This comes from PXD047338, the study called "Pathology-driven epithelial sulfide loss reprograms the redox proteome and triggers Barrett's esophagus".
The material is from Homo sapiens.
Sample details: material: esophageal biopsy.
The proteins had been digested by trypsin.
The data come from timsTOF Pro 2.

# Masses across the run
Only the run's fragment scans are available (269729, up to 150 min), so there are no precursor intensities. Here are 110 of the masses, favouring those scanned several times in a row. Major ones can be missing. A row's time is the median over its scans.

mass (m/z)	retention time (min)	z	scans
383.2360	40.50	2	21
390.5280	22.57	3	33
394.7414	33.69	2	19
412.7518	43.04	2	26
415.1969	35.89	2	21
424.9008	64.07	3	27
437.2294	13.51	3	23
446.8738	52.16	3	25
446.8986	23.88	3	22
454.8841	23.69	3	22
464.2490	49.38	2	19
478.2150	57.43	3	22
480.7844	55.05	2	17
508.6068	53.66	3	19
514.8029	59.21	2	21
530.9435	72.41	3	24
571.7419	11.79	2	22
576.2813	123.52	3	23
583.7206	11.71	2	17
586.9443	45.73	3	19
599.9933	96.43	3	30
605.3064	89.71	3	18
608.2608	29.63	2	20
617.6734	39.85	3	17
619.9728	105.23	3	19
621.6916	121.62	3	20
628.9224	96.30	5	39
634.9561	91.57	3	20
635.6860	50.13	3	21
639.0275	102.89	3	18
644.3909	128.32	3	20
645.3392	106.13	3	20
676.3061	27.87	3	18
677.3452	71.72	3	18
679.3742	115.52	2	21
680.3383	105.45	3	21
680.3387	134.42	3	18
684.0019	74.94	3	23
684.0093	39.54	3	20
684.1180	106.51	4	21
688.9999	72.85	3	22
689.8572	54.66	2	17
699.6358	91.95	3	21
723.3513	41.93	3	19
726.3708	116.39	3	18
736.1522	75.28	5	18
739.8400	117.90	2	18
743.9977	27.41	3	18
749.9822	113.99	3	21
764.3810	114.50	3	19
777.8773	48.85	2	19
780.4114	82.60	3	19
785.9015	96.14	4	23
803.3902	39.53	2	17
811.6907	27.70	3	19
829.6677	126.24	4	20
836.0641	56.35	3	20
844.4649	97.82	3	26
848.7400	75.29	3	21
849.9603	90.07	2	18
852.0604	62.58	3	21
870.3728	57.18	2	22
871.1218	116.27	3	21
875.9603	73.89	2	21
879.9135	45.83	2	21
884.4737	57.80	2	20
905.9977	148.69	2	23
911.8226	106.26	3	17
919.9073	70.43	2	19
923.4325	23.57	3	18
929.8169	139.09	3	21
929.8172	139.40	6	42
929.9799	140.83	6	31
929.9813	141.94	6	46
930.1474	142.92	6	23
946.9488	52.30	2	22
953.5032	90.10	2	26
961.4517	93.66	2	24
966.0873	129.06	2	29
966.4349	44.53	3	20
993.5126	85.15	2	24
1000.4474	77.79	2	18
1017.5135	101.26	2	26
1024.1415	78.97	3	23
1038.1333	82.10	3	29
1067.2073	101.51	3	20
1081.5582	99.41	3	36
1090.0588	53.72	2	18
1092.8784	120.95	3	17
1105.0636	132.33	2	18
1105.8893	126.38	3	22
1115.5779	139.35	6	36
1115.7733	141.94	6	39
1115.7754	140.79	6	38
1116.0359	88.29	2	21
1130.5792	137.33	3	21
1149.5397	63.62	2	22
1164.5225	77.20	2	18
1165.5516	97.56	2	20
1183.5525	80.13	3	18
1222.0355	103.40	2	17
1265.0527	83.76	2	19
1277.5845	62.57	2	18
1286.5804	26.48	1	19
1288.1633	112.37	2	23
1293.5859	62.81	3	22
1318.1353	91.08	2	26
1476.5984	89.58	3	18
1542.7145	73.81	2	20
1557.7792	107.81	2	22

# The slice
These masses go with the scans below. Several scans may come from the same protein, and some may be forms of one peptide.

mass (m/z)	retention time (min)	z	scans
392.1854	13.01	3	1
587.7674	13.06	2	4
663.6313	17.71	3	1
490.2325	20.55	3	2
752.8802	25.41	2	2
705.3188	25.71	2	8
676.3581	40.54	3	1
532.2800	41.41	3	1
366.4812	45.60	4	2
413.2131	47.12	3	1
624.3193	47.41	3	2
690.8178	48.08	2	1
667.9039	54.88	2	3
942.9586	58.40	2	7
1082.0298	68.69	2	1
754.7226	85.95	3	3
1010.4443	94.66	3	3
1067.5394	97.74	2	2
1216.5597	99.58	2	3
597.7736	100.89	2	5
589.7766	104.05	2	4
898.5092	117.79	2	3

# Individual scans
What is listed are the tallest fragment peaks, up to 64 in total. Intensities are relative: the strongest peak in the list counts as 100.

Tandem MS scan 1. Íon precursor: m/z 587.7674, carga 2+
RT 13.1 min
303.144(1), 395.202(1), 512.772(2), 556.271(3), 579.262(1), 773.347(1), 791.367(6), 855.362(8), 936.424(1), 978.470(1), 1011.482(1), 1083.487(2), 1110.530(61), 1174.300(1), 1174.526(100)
Ions assigned:
ion	m/z
y3 +GYR	395.20
y7	855.36
y8 +R	1011.48
y7-CH4SO	791.37
b2-NH3	303.14
b8-CH4SO	936.42
precursor-NH3++	579.26
precursor	1174.53
Call: YRPSM(ox)EGYR
Confidence: 90%
Protein: Catenin delta-1 (CTNND1, O60716)

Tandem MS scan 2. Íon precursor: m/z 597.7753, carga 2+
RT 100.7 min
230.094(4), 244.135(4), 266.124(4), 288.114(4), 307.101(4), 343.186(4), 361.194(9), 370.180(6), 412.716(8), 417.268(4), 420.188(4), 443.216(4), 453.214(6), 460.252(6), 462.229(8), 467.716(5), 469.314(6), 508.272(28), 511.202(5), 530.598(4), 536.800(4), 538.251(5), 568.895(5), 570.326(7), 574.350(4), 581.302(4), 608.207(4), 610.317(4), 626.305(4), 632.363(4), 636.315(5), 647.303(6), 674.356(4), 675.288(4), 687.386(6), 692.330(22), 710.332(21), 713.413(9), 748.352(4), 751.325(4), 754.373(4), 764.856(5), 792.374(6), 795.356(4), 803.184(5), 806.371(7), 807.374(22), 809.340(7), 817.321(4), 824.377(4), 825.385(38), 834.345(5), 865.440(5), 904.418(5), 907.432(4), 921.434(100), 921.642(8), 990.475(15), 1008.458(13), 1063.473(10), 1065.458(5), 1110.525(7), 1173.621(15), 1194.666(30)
Ions assigned:
ion	m/z
y2 +WR	361.19
y4 +W(ox)F	710.33
y5 +N	824.38
y6 +P	921.43
y7 +S	1008.46
b6	834.35
y2-H2O	343.19
b6-NH3	817.32
Call: WSPNW(ox)FWR
Confidence: 75%
Could also be: something unlisted (25%)
Protein: Mucin-21 (MUC21, Q5SSG8), if the peptide is right

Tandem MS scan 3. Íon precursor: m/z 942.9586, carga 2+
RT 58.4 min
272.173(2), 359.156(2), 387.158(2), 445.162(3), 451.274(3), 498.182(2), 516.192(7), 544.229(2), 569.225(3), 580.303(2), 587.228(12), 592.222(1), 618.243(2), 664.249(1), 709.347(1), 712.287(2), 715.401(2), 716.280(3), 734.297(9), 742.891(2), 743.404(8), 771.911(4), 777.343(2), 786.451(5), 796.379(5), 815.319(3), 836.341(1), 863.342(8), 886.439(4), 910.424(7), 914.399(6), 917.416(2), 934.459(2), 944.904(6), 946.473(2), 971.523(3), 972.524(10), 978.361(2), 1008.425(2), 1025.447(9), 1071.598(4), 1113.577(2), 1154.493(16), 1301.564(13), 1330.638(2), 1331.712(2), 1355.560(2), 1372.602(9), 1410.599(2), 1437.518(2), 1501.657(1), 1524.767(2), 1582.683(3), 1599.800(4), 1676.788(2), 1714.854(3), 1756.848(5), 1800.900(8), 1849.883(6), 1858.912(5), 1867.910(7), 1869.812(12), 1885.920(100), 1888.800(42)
Ions assigned:
ion	m/z
y2 +PR	272.17
y7	715.40
y8 +A	786.45
y10 +GQ(deam)	972.52
y11 +V	1071.60
y13 +PY	1331.71
y15++ +PG	743.40
y16++ +G	771.91
y17 +G	1599.80
y16-H2O	1524.77
precursor-NH3++	934.46
Call: NGNGGPGPYVGQ(deam)AGTATLPR
Confidence: 70%
Could also be: something unlisted (30%)
Protein: Catenin delta-1 (CTNND1, O60716), if the peptide is right

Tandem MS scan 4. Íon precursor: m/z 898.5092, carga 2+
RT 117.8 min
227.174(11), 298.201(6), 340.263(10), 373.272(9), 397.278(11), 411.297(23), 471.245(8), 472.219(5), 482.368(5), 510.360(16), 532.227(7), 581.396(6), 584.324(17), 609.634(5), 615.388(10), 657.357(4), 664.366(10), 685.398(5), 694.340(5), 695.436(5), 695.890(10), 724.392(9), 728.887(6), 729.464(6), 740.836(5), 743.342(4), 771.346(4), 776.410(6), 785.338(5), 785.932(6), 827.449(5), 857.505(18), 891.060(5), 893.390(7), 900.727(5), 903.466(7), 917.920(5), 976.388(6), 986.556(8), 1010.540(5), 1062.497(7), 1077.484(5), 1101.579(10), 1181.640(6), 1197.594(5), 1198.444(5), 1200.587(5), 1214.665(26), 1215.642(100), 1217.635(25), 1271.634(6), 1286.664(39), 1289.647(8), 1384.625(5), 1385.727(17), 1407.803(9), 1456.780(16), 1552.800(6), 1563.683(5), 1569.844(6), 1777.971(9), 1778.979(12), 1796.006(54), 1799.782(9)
Ions assigned:
ion	m/z
y5	615.39
y7 +EL	857.51
y8 +E	986.56
y9 +D	1101.58
y10 +N	1215.64
y11 +A	1286.66
y12 +V	1385.73
y13 +A	1456.78
y13++	728.89
y14 +L	1569.84
b2 +IL	227.17
b3 +L	340.26
b4 +A	411.30
b5 +V	510.36
b6 +A	581.40
b7 +N	695.44
b11	1181.64
y10-H2O	1197.59
y14-NH3	1552.80
y14-H2O++	776.41
a5	482.37
precursor	1796.01
int. LLAV	397.28
Call: ILLAVANDEELNQLLK
Confidence: 99%
Protein: Core histone macro-H2A.1 (MACROH2A1, O75367) (or a close relative)

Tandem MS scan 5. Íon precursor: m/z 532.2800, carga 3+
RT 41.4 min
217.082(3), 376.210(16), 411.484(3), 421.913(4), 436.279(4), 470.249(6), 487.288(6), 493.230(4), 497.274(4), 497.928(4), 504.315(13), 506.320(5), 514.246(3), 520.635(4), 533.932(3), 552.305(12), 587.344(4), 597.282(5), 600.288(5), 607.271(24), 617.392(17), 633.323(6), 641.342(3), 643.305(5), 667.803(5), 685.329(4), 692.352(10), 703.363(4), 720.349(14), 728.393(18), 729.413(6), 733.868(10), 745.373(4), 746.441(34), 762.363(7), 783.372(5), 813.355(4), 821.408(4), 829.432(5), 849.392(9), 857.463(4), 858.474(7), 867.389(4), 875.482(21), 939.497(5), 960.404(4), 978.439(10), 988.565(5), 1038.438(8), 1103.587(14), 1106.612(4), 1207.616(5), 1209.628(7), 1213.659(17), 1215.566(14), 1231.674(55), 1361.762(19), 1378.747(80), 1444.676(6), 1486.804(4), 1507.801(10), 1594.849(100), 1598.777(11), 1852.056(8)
Ions assigned:
ion	m/z
y4	504.32
y5 +I	617.39
y6 +E	746.44
y7 +E	875.48
y8 +I	988.57
y9 +D	1103.59
y9++	552.31
y10 +K	1231.67
y11 +F	1378.75
y12 +E	1507.80
b2 +SE	217.08
b5 +FKD	607.27
b6 +I	720.35
b7 +E	849.39
b8 +E	978.44
y4-NH3	487.29
y6-NH3	729.41
y7-H2O	857.46
y10-H2O	1213.66
Call: SEFKDIEEIKTQK
Confidence: 99%
Protein: Gap junction beta-2 protein (GJB2, P29033)

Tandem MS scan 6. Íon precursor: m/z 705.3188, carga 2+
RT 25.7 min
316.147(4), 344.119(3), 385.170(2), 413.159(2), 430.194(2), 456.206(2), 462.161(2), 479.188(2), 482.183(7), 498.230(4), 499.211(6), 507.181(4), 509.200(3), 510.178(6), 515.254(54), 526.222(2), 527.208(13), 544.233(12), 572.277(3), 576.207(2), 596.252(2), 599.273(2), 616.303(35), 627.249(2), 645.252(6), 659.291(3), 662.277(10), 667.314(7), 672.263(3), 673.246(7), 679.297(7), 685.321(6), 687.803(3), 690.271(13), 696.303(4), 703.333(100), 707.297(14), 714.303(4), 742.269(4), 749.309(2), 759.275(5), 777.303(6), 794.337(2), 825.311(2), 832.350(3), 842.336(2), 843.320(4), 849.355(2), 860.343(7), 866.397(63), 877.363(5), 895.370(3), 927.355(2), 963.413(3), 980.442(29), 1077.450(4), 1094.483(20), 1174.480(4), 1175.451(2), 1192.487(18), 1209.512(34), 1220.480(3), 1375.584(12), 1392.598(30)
Ions assigned:
ion	m/z
y4	515.25
y5 +T	616.30
y6 +S	703.33
y7 +Y	866.40
y8 +N	980.44
y9 +N	1094.48
y10 +D	1209.51
b3 +SLD	316.15
b4 +N	430.19
b5 +N	544.23
b6 +Y	707.30
b7 +S	794.34
b8 +T	895.37
y4-NH3	498.23
y5-NH3	599.27
y6-H2O	685.32
y8-NH3	963.41
y9-NH3	1077.45
y10-NH3	1192.49
y10-H2O++	596.25
b4-NH3	413.16
b5-H2O	526.22
b5-NH3	527.21
b6-NH3	690.27
b7-NH3	777.30
b8-H2O	877.36
precursor-H2O++	696.30
int. DNN	344.12
int. NNYS	479.19
int. DNNY	507.18
Call: SLDNNYSTPNER
Confidence: 99%
Protein: Catenin delta-1 (CTNND1, O60716)

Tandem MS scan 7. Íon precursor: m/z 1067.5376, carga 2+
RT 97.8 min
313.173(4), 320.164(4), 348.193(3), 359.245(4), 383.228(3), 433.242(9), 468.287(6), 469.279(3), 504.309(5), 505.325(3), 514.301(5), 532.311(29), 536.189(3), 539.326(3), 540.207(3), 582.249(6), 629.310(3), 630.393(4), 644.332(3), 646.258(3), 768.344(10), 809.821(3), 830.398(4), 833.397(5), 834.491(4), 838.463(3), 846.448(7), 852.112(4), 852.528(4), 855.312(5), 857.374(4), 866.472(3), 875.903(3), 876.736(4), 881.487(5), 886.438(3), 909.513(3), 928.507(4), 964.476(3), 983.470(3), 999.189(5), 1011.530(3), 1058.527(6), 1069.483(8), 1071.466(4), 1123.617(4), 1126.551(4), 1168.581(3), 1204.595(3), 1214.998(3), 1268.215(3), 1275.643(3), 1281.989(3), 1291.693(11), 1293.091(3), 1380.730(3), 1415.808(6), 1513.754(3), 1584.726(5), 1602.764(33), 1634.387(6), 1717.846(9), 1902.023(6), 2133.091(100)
Ions assigned:
ion	m/z
y11	1204.60
y12 +A	1275.64
y15 +PDD	1602.76
b3 +VTF	348.19
b5 +AL	532.31
y12-H2O++	629.31
y15-H2O	1584.73
b5-H2O	514.30
precursor-H2O++	1058.53
int. TFAL	433.24
Call: VTFALPDDAETEDTGVLNVK
Confidence: 60%
Could also be: something unlisted (40%)
Protein: U3 small nucleolar ribonucleoprotein protein MPP10 (MPHOSPH10, O00566), if the peptide is right

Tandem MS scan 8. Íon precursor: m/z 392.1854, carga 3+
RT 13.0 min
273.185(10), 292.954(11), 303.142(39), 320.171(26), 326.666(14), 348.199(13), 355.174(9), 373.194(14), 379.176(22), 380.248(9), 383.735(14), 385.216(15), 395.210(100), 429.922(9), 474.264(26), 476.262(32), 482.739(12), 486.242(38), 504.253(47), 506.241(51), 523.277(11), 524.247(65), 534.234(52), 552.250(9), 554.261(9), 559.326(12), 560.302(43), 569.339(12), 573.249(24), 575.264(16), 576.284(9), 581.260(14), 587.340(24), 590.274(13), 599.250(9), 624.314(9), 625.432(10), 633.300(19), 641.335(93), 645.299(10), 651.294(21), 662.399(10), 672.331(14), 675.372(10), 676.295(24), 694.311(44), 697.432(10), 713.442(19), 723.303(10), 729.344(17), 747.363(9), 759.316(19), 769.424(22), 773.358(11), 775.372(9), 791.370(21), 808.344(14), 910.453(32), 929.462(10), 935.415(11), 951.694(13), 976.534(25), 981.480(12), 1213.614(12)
Ions assigned:
ion	m/z
y3 +GYR	395.21
y4 +E	524.25
y8++	506.24
b2 +YR	320.17
b4 +PS	504.25
b5 +M(ox)	651.29
y7-CH4SO	791.37
b2-NH3	303.14
b4-H2O	486.24
b7-CH4SO	773.36
a4	476.26
Call: YRPSM(ox)EGYR
Confidence: 90%
Protein: Catenin delta-1 (CTNND1, O60716)

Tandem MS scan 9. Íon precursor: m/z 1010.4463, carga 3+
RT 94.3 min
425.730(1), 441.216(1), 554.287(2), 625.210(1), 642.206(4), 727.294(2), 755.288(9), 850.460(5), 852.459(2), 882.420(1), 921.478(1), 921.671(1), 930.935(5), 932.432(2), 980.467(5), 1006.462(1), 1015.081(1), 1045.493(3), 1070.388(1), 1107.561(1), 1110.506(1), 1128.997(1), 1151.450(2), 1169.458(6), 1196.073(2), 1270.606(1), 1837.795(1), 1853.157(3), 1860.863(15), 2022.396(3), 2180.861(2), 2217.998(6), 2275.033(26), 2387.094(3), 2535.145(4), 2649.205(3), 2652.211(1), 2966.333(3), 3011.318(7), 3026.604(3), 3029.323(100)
Ions assigned:
ion	m/z
y3 +HER	441.22
y7	850.46
y7++	425.73
y8 +A	921.48
y9 +W	1107.56
y9++	554.29
y14++	882.42
y15 +P	1860.86
y15++	930.94
y16++ +V	980.47
y18 +EE	2218.00
y19 +G	2275.03
y21 +M(ox)I	2535.15
b5	642.21
b6 +I	755.29
b9 +GEE	1070.39
b10 +V	1169.46
y19-H2O++	1129.00
b10-H2O	1151.45
a6	727.29
precursor	3029.32
Call: SYEDM(ox)IGEEVPSDQYYWAPLAQHER
Confidence: 90%
Protein: Catenin delta-1 (CTNND1, O60716)

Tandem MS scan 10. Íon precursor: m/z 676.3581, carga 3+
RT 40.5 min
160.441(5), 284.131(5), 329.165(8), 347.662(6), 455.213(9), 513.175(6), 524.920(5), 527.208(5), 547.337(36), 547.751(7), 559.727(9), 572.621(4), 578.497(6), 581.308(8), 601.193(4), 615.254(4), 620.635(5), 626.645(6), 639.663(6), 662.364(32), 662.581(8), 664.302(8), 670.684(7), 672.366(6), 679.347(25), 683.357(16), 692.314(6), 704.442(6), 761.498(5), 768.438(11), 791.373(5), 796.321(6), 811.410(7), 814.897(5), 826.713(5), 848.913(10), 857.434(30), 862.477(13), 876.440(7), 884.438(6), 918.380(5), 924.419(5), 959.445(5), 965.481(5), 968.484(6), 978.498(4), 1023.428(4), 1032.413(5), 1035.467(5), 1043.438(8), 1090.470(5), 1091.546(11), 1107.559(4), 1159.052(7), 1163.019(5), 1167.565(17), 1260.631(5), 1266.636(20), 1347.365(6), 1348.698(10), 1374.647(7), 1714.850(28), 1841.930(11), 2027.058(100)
Ions assigned:
ion	m/z
y4	547.34
y5 +D	662.36
y7 +TV	862.48
y9 +ND	1091.55
y12 +DPA	1374.65
y15++ +PIE	857.43
y16 +K	1841.93
b7	768.44
b12	1266.64
b13++ +V	683.36
y15-NH3++	848.91
b13-NH3	1348.70
precursor-NH3+++	670.68
precursor	2027.06
int. PIED	455.21
Call: GKKPIEDPANDTVDFPKR
Confidence: 99%
Protein: Catenin delta-1 (CTNND1, O60716)

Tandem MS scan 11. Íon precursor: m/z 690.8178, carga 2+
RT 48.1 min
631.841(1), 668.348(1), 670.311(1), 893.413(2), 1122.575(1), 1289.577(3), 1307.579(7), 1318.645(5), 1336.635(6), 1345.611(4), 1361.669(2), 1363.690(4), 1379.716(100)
Ions assigned: none
Call: unassigned

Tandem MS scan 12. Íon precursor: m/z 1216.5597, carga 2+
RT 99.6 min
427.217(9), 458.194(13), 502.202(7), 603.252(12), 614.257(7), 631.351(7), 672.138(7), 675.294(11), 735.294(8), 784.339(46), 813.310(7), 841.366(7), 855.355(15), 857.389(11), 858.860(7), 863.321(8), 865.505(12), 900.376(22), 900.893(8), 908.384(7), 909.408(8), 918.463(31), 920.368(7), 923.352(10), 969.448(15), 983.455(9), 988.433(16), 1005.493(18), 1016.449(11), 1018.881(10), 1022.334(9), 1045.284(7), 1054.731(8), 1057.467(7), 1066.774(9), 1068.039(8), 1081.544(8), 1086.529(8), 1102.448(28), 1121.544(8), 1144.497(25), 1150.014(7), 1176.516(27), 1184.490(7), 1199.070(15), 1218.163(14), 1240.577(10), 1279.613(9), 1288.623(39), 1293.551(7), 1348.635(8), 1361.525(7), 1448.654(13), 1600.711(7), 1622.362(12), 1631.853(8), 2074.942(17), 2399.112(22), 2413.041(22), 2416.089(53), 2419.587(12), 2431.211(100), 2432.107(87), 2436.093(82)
Ions assigned:
ion	m/z
y9	918.46
y10 +S	1005.49
y12 +PW	1288.62
b12	1144.50
precursor	2432.11
Call: GAPEALM(ox)ANSGEPWSPSYLGPTSP
Confidence: 60%
Could also be: something unlisted (40%)
Protein: Hydroxycarboxylic acid receptor 2 (HCAR2, Q8TDS4), if the peptide is right

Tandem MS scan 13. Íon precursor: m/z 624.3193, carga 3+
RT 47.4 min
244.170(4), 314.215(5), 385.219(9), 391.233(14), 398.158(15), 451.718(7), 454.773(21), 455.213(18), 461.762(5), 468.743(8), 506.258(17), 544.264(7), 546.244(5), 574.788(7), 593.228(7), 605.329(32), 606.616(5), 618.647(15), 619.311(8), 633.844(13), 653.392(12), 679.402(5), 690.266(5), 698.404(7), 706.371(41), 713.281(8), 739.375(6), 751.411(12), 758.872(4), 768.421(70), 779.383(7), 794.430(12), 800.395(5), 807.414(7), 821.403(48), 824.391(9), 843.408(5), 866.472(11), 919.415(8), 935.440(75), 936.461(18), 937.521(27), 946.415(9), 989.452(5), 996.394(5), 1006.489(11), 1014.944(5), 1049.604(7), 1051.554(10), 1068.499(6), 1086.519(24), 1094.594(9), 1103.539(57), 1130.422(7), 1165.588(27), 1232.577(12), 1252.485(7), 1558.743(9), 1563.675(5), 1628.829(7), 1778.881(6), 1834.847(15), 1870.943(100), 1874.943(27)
Against scan 10, this peptide measures about 156.12 Da lighter. Recurring here: that scan's b7. Shifted by that mass, divided by the ion's charge: that scan's y5 to 506.26 (y4 here), y7 to 706.37 (y6 here), y9 to 935.44 (y8 here), y15++ to 779.38 (y14++ here).
Ions assigned:
ion	m/z
y2 +PK	244.17
y3 +F	391.23
y4 +D	506.26
y5 +V	605.33
y6 +T	706.37
y7 +D	821.40
y8 +N	935.44
y9 +A	1006.49
y10 +P	1103.54
y14++	779.38
y15++ +K	843.41
b3 +GKK	314.22
b6 +PIE	653.39
b7 +D	768.42
b11	1165.59
y9-NH3	989.45
y10-NH3	1086.52
b7-NH3	751.41
b11-NH3++	574.79
precursor-NH3+++	618.65
precursor	1870.94
int. PIED	455.21
Call: GKKPIEDPANDTVDFPK
Confidence: 99%
Protein: Catenin delta-1 (CTNND1, O60716)

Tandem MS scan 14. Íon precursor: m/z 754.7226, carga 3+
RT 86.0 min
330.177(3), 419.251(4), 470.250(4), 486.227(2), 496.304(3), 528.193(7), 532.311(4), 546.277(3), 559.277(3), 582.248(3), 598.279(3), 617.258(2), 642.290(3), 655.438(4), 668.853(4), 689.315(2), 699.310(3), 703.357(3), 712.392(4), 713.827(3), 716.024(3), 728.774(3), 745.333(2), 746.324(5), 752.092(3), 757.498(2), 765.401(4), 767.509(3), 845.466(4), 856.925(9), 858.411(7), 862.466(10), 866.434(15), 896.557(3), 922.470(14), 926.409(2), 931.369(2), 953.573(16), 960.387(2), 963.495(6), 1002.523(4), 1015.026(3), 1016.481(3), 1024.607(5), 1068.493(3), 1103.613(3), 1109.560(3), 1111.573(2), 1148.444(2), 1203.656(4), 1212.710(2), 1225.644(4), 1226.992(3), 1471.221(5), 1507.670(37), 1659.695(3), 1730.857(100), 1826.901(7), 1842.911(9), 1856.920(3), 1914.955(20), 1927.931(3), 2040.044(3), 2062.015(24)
Ions assigned:
ion	m/z
y7	757.50
y11	1203.66
y16	1730.86
y17++ +L	922.47
y18 +A	1914.96
y19 +F	2062.02
b5	532.31
y16-H2O++	856.93
y17-NH3	1826.90
b3-H2O	330.18
int. PDDAE	528.19
Call: VTFALPDDAETEDTGVLNVKK
Confidence: 90%
Protein: U3 small nucleolar ribonucleoprotein protein MPP10 (MPHOSPH10, O00566)

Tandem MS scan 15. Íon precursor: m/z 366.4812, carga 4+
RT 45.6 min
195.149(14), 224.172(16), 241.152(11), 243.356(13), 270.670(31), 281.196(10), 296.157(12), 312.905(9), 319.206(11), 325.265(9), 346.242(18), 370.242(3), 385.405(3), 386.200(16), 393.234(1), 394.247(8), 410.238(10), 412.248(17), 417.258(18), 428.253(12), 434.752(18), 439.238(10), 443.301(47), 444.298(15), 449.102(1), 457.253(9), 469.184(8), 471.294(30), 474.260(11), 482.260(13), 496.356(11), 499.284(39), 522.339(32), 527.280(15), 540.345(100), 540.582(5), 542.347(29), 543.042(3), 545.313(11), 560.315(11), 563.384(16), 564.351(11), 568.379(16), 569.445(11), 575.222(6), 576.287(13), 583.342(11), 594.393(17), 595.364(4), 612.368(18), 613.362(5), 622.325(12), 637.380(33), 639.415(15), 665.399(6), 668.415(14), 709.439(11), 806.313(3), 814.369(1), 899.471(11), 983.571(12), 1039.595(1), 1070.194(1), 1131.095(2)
Ions assigned:
ion	m/z
y3 +AKK	346.24
y4 +P	443.30
y5 +P	540.35
y6++ +P	319.21
b4	428.25
b5 +A	499.28
b6 +I	612.37
y8-H2O++	417.26
b3-H2O	281.20
b4-H2O	410.24
b5-NH3	482.26
int. TPP	296.16
Call: GKLEAIITPPPAKK
Confidence: 99%
Protein: Core histone macro-H2A.1 (MACROH2A1, O75367)

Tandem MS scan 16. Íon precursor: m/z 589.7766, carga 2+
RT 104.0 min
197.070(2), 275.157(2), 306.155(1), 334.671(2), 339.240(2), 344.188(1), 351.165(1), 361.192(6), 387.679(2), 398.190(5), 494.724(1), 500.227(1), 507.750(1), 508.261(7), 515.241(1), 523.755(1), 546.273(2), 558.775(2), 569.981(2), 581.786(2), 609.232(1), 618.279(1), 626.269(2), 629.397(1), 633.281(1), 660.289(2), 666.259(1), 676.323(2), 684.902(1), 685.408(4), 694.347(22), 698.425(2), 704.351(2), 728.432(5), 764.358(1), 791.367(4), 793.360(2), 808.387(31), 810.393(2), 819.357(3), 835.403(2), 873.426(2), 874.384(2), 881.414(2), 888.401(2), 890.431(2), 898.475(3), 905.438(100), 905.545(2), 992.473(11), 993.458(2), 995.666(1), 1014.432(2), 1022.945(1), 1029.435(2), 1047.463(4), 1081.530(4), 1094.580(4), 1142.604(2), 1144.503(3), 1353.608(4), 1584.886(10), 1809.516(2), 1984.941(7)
Ions assigned:
ion	m/z
y2 +WR	361.19
y3 +F	508.26
y4 +W	694.35
y5 +N	808.39
y6 +P	905.44
y7 +S	992.47
y5-NH3	791.37
y6-NH3	888.40
Call: WSPNWFWR
Confidence: 99%
Protein: Mucin-21 (MUC21, Q5SSG8)

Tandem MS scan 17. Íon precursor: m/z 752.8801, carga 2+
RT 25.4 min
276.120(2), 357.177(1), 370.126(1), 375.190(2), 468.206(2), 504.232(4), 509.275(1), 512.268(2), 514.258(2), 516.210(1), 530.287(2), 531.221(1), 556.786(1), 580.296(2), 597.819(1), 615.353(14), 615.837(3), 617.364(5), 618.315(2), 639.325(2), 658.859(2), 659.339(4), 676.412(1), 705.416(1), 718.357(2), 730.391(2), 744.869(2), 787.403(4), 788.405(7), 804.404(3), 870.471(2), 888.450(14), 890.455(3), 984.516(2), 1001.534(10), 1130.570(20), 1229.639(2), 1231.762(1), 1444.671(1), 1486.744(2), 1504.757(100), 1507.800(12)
Ions assigned:
ion	m/z
y5	615.35
y6 +D	730.39
y7 +G	787.40
y8 +T	888.45
y9 +L	1001.53
y10 +E	1130.57
y11 +V	1229.64
b3 +STS	276.12
b4 +V	375.19
b5 +E	504.23
b7 +LT	718.36
y9-NH3	984.52
y10-H2O++	556.79
b4-H2O	357.18
precursor	1504.76
Call: STSVELTGDPNKTR
Confidence: 99%
Protein: Hydroxycarboxylic acid receptor 2 (HCAR2, Q8TDS4) (or a close relative)

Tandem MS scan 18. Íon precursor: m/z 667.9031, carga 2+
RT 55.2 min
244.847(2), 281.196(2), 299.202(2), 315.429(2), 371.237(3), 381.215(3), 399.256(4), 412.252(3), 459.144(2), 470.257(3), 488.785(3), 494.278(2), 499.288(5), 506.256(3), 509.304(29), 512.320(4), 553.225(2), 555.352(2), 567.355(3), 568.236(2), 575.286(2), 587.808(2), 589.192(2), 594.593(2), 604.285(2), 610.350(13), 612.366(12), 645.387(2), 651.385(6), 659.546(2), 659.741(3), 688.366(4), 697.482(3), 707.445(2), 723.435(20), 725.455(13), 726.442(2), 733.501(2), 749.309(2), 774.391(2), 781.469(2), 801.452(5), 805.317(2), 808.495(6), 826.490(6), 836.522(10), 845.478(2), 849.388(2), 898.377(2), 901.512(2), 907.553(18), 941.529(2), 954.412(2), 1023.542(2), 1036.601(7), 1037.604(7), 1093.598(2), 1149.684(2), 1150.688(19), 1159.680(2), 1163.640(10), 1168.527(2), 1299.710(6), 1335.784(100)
Relative to scan 15, this peptide measures about 128.10 Da lighter. Recurring here: scan 15's b5 and b6. Moved by the same mass: that scan's y5 to 412.25 (y4 here).
Ions assigned:
ion	m/z
y4	412.25
y5 +P	509.30
y6 +T	610.35
y7 +I	723.44
y8 +I	836.52
y9 +A	907.55
y10 +E	1036.60
y11 +L	1149.68
b3 +GKL	299.20
b5 +EA	499.29
b6 +I	612.37
b7 +I	725.46
b8 +T	826.49
b3-H2O	281.20
b7-H2O	707.45
b8-H2O	808.50
int. AIIT	399.26
y10 isotope	1037.60
Call: GKLEAIITPPPAK
Confidence: 99%
Protein: Core histone macro-H2A.1 (MACROH2A1, O75367)

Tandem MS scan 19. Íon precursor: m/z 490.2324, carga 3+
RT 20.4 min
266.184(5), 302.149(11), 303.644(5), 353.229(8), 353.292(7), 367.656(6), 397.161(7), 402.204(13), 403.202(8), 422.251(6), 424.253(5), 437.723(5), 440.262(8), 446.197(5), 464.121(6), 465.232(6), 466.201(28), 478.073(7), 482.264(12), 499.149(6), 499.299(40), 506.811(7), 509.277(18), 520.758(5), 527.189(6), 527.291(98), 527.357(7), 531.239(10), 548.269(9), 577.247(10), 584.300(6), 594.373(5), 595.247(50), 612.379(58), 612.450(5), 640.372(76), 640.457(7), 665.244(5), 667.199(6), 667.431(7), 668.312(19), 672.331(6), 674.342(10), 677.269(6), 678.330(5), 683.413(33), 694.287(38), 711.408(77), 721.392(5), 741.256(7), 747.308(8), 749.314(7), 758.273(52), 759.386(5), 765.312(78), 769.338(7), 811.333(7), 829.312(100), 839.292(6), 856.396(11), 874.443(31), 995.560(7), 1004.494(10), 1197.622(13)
Ions assigned:
ion	m/z
y4	466.20
y5 +E	595.25
y6 +M(diox)	758.27
y7 +A	829.31
b3 +RPV	353.23
b4 +S	440.26
b5 +S	527.29
b6 +I	640.37
b7 +A	711.41
b8 +M(diox)	874.44
b8++	437.72
y3-NH3	302.15
y4-CH4SO	402.20
y6-NH3	741.26
y7-CH4SO	765.31
b4-H2O	422.25
b5-H2O	509.28
a5	499.30
a6	612.38
a7	683.41
Call: RPVSSIAM(diox)EM(ox)SGR
Confidence: 90%
Protein: Mucin-21 (MUC21, Q5SSG8)

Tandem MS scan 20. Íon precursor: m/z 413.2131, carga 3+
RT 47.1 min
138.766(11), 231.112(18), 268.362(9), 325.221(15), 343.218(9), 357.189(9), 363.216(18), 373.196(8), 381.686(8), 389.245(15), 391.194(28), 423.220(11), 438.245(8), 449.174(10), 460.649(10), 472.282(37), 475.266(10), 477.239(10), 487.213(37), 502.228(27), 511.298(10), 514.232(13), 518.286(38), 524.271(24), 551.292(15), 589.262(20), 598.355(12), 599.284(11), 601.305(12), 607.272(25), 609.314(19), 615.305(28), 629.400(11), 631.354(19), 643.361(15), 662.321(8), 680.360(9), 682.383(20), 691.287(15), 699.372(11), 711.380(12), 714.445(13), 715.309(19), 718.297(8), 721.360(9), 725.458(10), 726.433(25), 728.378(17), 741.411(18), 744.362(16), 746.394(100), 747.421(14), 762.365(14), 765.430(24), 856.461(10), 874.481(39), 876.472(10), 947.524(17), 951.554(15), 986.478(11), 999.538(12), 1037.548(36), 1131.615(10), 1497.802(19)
Relative to scan 5, the neutral mass is about 357.20 Da lighter. The peaks in common include scan 5's b5. Shifted by that mass: scan 5's y6 to 389.25 (y3 here), y7 to 518.29 (y4 here), y8 to 631.35 (y5 here), y9 to 746.39 (y6 here), y10 to 874.48 (y7 here).
Ions assigned:
ion	m/z
y3 +EIK	389.25
y4 +E	518.29
y5 +I	631.35
y6 +D	746.39
y7 +K	874.48
b5	607.27
y6-H2O	728.38
y7-H2O	856.46
b5-H2O	589.26
Call: SEFKDIEEIK
Confidence: 99%
Protein: Gap junction beta-2 protein (GJB2, P29033)

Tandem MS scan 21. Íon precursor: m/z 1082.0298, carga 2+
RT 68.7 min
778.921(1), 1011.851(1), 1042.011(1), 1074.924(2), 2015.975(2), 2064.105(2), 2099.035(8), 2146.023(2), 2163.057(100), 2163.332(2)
Ions assigned:
ion	m/z
precursor	2163.06
Call: SGDLGDM(ox)EPLKGTTPLM(ox)QKI
Confidence: 60%
Could also be: something unlisted (40%)
Protein: a variant or close relative of Catenin delta-1 (CTNND1, O60716), if the peptide is right

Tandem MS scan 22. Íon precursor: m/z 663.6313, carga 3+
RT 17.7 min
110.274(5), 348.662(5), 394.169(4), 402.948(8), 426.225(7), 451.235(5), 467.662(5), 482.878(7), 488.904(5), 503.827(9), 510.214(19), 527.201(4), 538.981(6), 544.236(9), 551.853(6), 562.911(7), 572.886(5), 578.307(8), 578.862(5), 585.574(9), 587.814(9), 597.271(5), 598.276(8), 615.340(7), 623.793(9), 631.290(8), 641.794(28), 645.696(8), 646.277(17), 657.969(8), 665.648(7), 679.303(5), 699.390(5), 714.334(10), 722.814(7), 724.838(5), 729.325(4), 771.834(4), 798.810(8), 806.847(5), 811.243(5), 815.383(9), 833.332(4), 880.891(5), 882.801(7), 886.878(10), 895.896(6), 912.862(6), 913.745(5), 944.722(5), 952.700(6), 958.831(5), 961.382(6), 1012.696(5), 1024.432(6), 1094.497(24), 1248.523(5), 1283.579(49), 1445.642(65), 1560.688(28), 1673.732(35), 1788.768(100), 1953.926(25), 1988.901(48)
Compared with scan 6, the neutral mass is about 579.25 Da heavier. Recurring here: scan 6's b5. Moved by the same mass: that scan's y4 to 1094.50 (y9 here), y7 to 1445.64 (y12 here), y9 to 1673.73 (y14 here), y10 to 1788.77 (y15 here).
Ions assigned:
ion	m/z
y3 +HNR	426.23
y5 +GD	598.28
y9	1094.50
y11++ +ST	641.79
y12 +Y	1445.64
y14 +NN	1673.73
y15 +D	1788.77
b5	544.24
b13++	724.84
y12-H2O++	714.33
y13-NH3++	771.83
b5-NH3	527.20
precursor-NH3+++	657.97
Call: SLDNNYSTPNERGDHNR
Confidence: 99%
Protein: Catenin delta-1 (CTNND1, O60716)

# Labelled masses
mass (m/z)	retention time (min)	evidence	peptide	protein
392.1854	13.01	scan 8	YRPSM(ox)EGYR	CTNND1
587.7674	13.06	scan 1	YRPSM(ox)EGYR	CTNND1
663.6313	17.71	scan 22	SLDNNYSTPNERGDHNR	CTNND1
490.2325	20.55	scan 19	RPVSSIAM(diox)EM(ox)SGR	MUC21
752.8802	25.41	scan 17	STSVELTGDPNKTR	HCAR2 (or a close relative)
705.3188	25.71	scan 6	SLDNNYSTPNER	CTNND1
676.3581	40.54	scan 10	GKKPIEDPANDTVDFPKR	CTNND1
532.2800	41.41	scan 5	SEFKDIEEIKTQK	GJB2
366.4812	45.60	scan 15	GKLEAIITPPPAKK	MACROH2A1
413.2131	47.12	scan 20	SEFKDIEEIK	GJB2
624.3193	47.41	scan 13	GKKPIEDPANDTVDFPK	CTNND1
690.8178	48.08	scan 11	unknown	-
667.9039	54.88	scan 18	GKLEAIITPPPAK	MACROH2A1
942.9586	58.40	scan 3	NGNGGPGPYVGQ(deam)AGTATLPR (uncertain)	CTNND1, if the peptide is right
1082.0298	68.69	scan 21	SGDLGDM(ox)EPLKGTTPLM(ox)QKI (uncertain)	a variant or close relative of CTNND1, if the peptide is right
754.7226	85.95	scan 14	VTFALPDDAETEDTGVLNVKK	MPHOSPH10
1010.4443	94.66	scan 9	SYEDM(ox)IGEEVPSDQYYWAPLAQHER	CTNND1
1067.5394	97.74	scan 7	VTFALPDDAETEDTGVLNVK (uncertain)	MPHOSPH10, if the peptide is right
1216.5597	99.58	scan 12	GAPEALM(ox)ANSGEPWSPSYLGPTSP (uncertain)	HCAR2, if the peptide is right
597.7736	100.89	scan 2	WSPNW(ox)FWR (uncertain)	MUC21, if the peptide is right
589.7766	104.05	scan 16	WSPNWFWR	MUC21
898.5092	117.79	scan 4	ILLAVANDEELNQLLK	MACROH2A1 (or a close relative)

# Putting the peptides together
- Scans 1, 6, 8, 9, 10, 13 and 22: 6 peptides of Catenin delta-1 (CTNND1, O60716). These scans cover residues 241-249, 320-344, 632-649 and 899-915 of its 968 residues. Scans 3 and 21 may belong here too.
- Scans 4, 15 and 18: 3 peptides of Core histone macro-H2A.1 (MACROH2A1, O75367). These scans cover residues 81-96 and 122-135 of its 369 residues. 1 of the peptides could also come from a close relative.
- Scans 5 and 20: 2 peptides of Gap junction beta-2 protein (GJB2, P29033). These scans cover residues 113-125 of its 226 residues.
- Scans 16 and 19: 2 peptides of Mucin-21 (MUC21, Q5SSG8). These scans cover residues 542-562 of its 566 residues. Scan 2 may belong here too.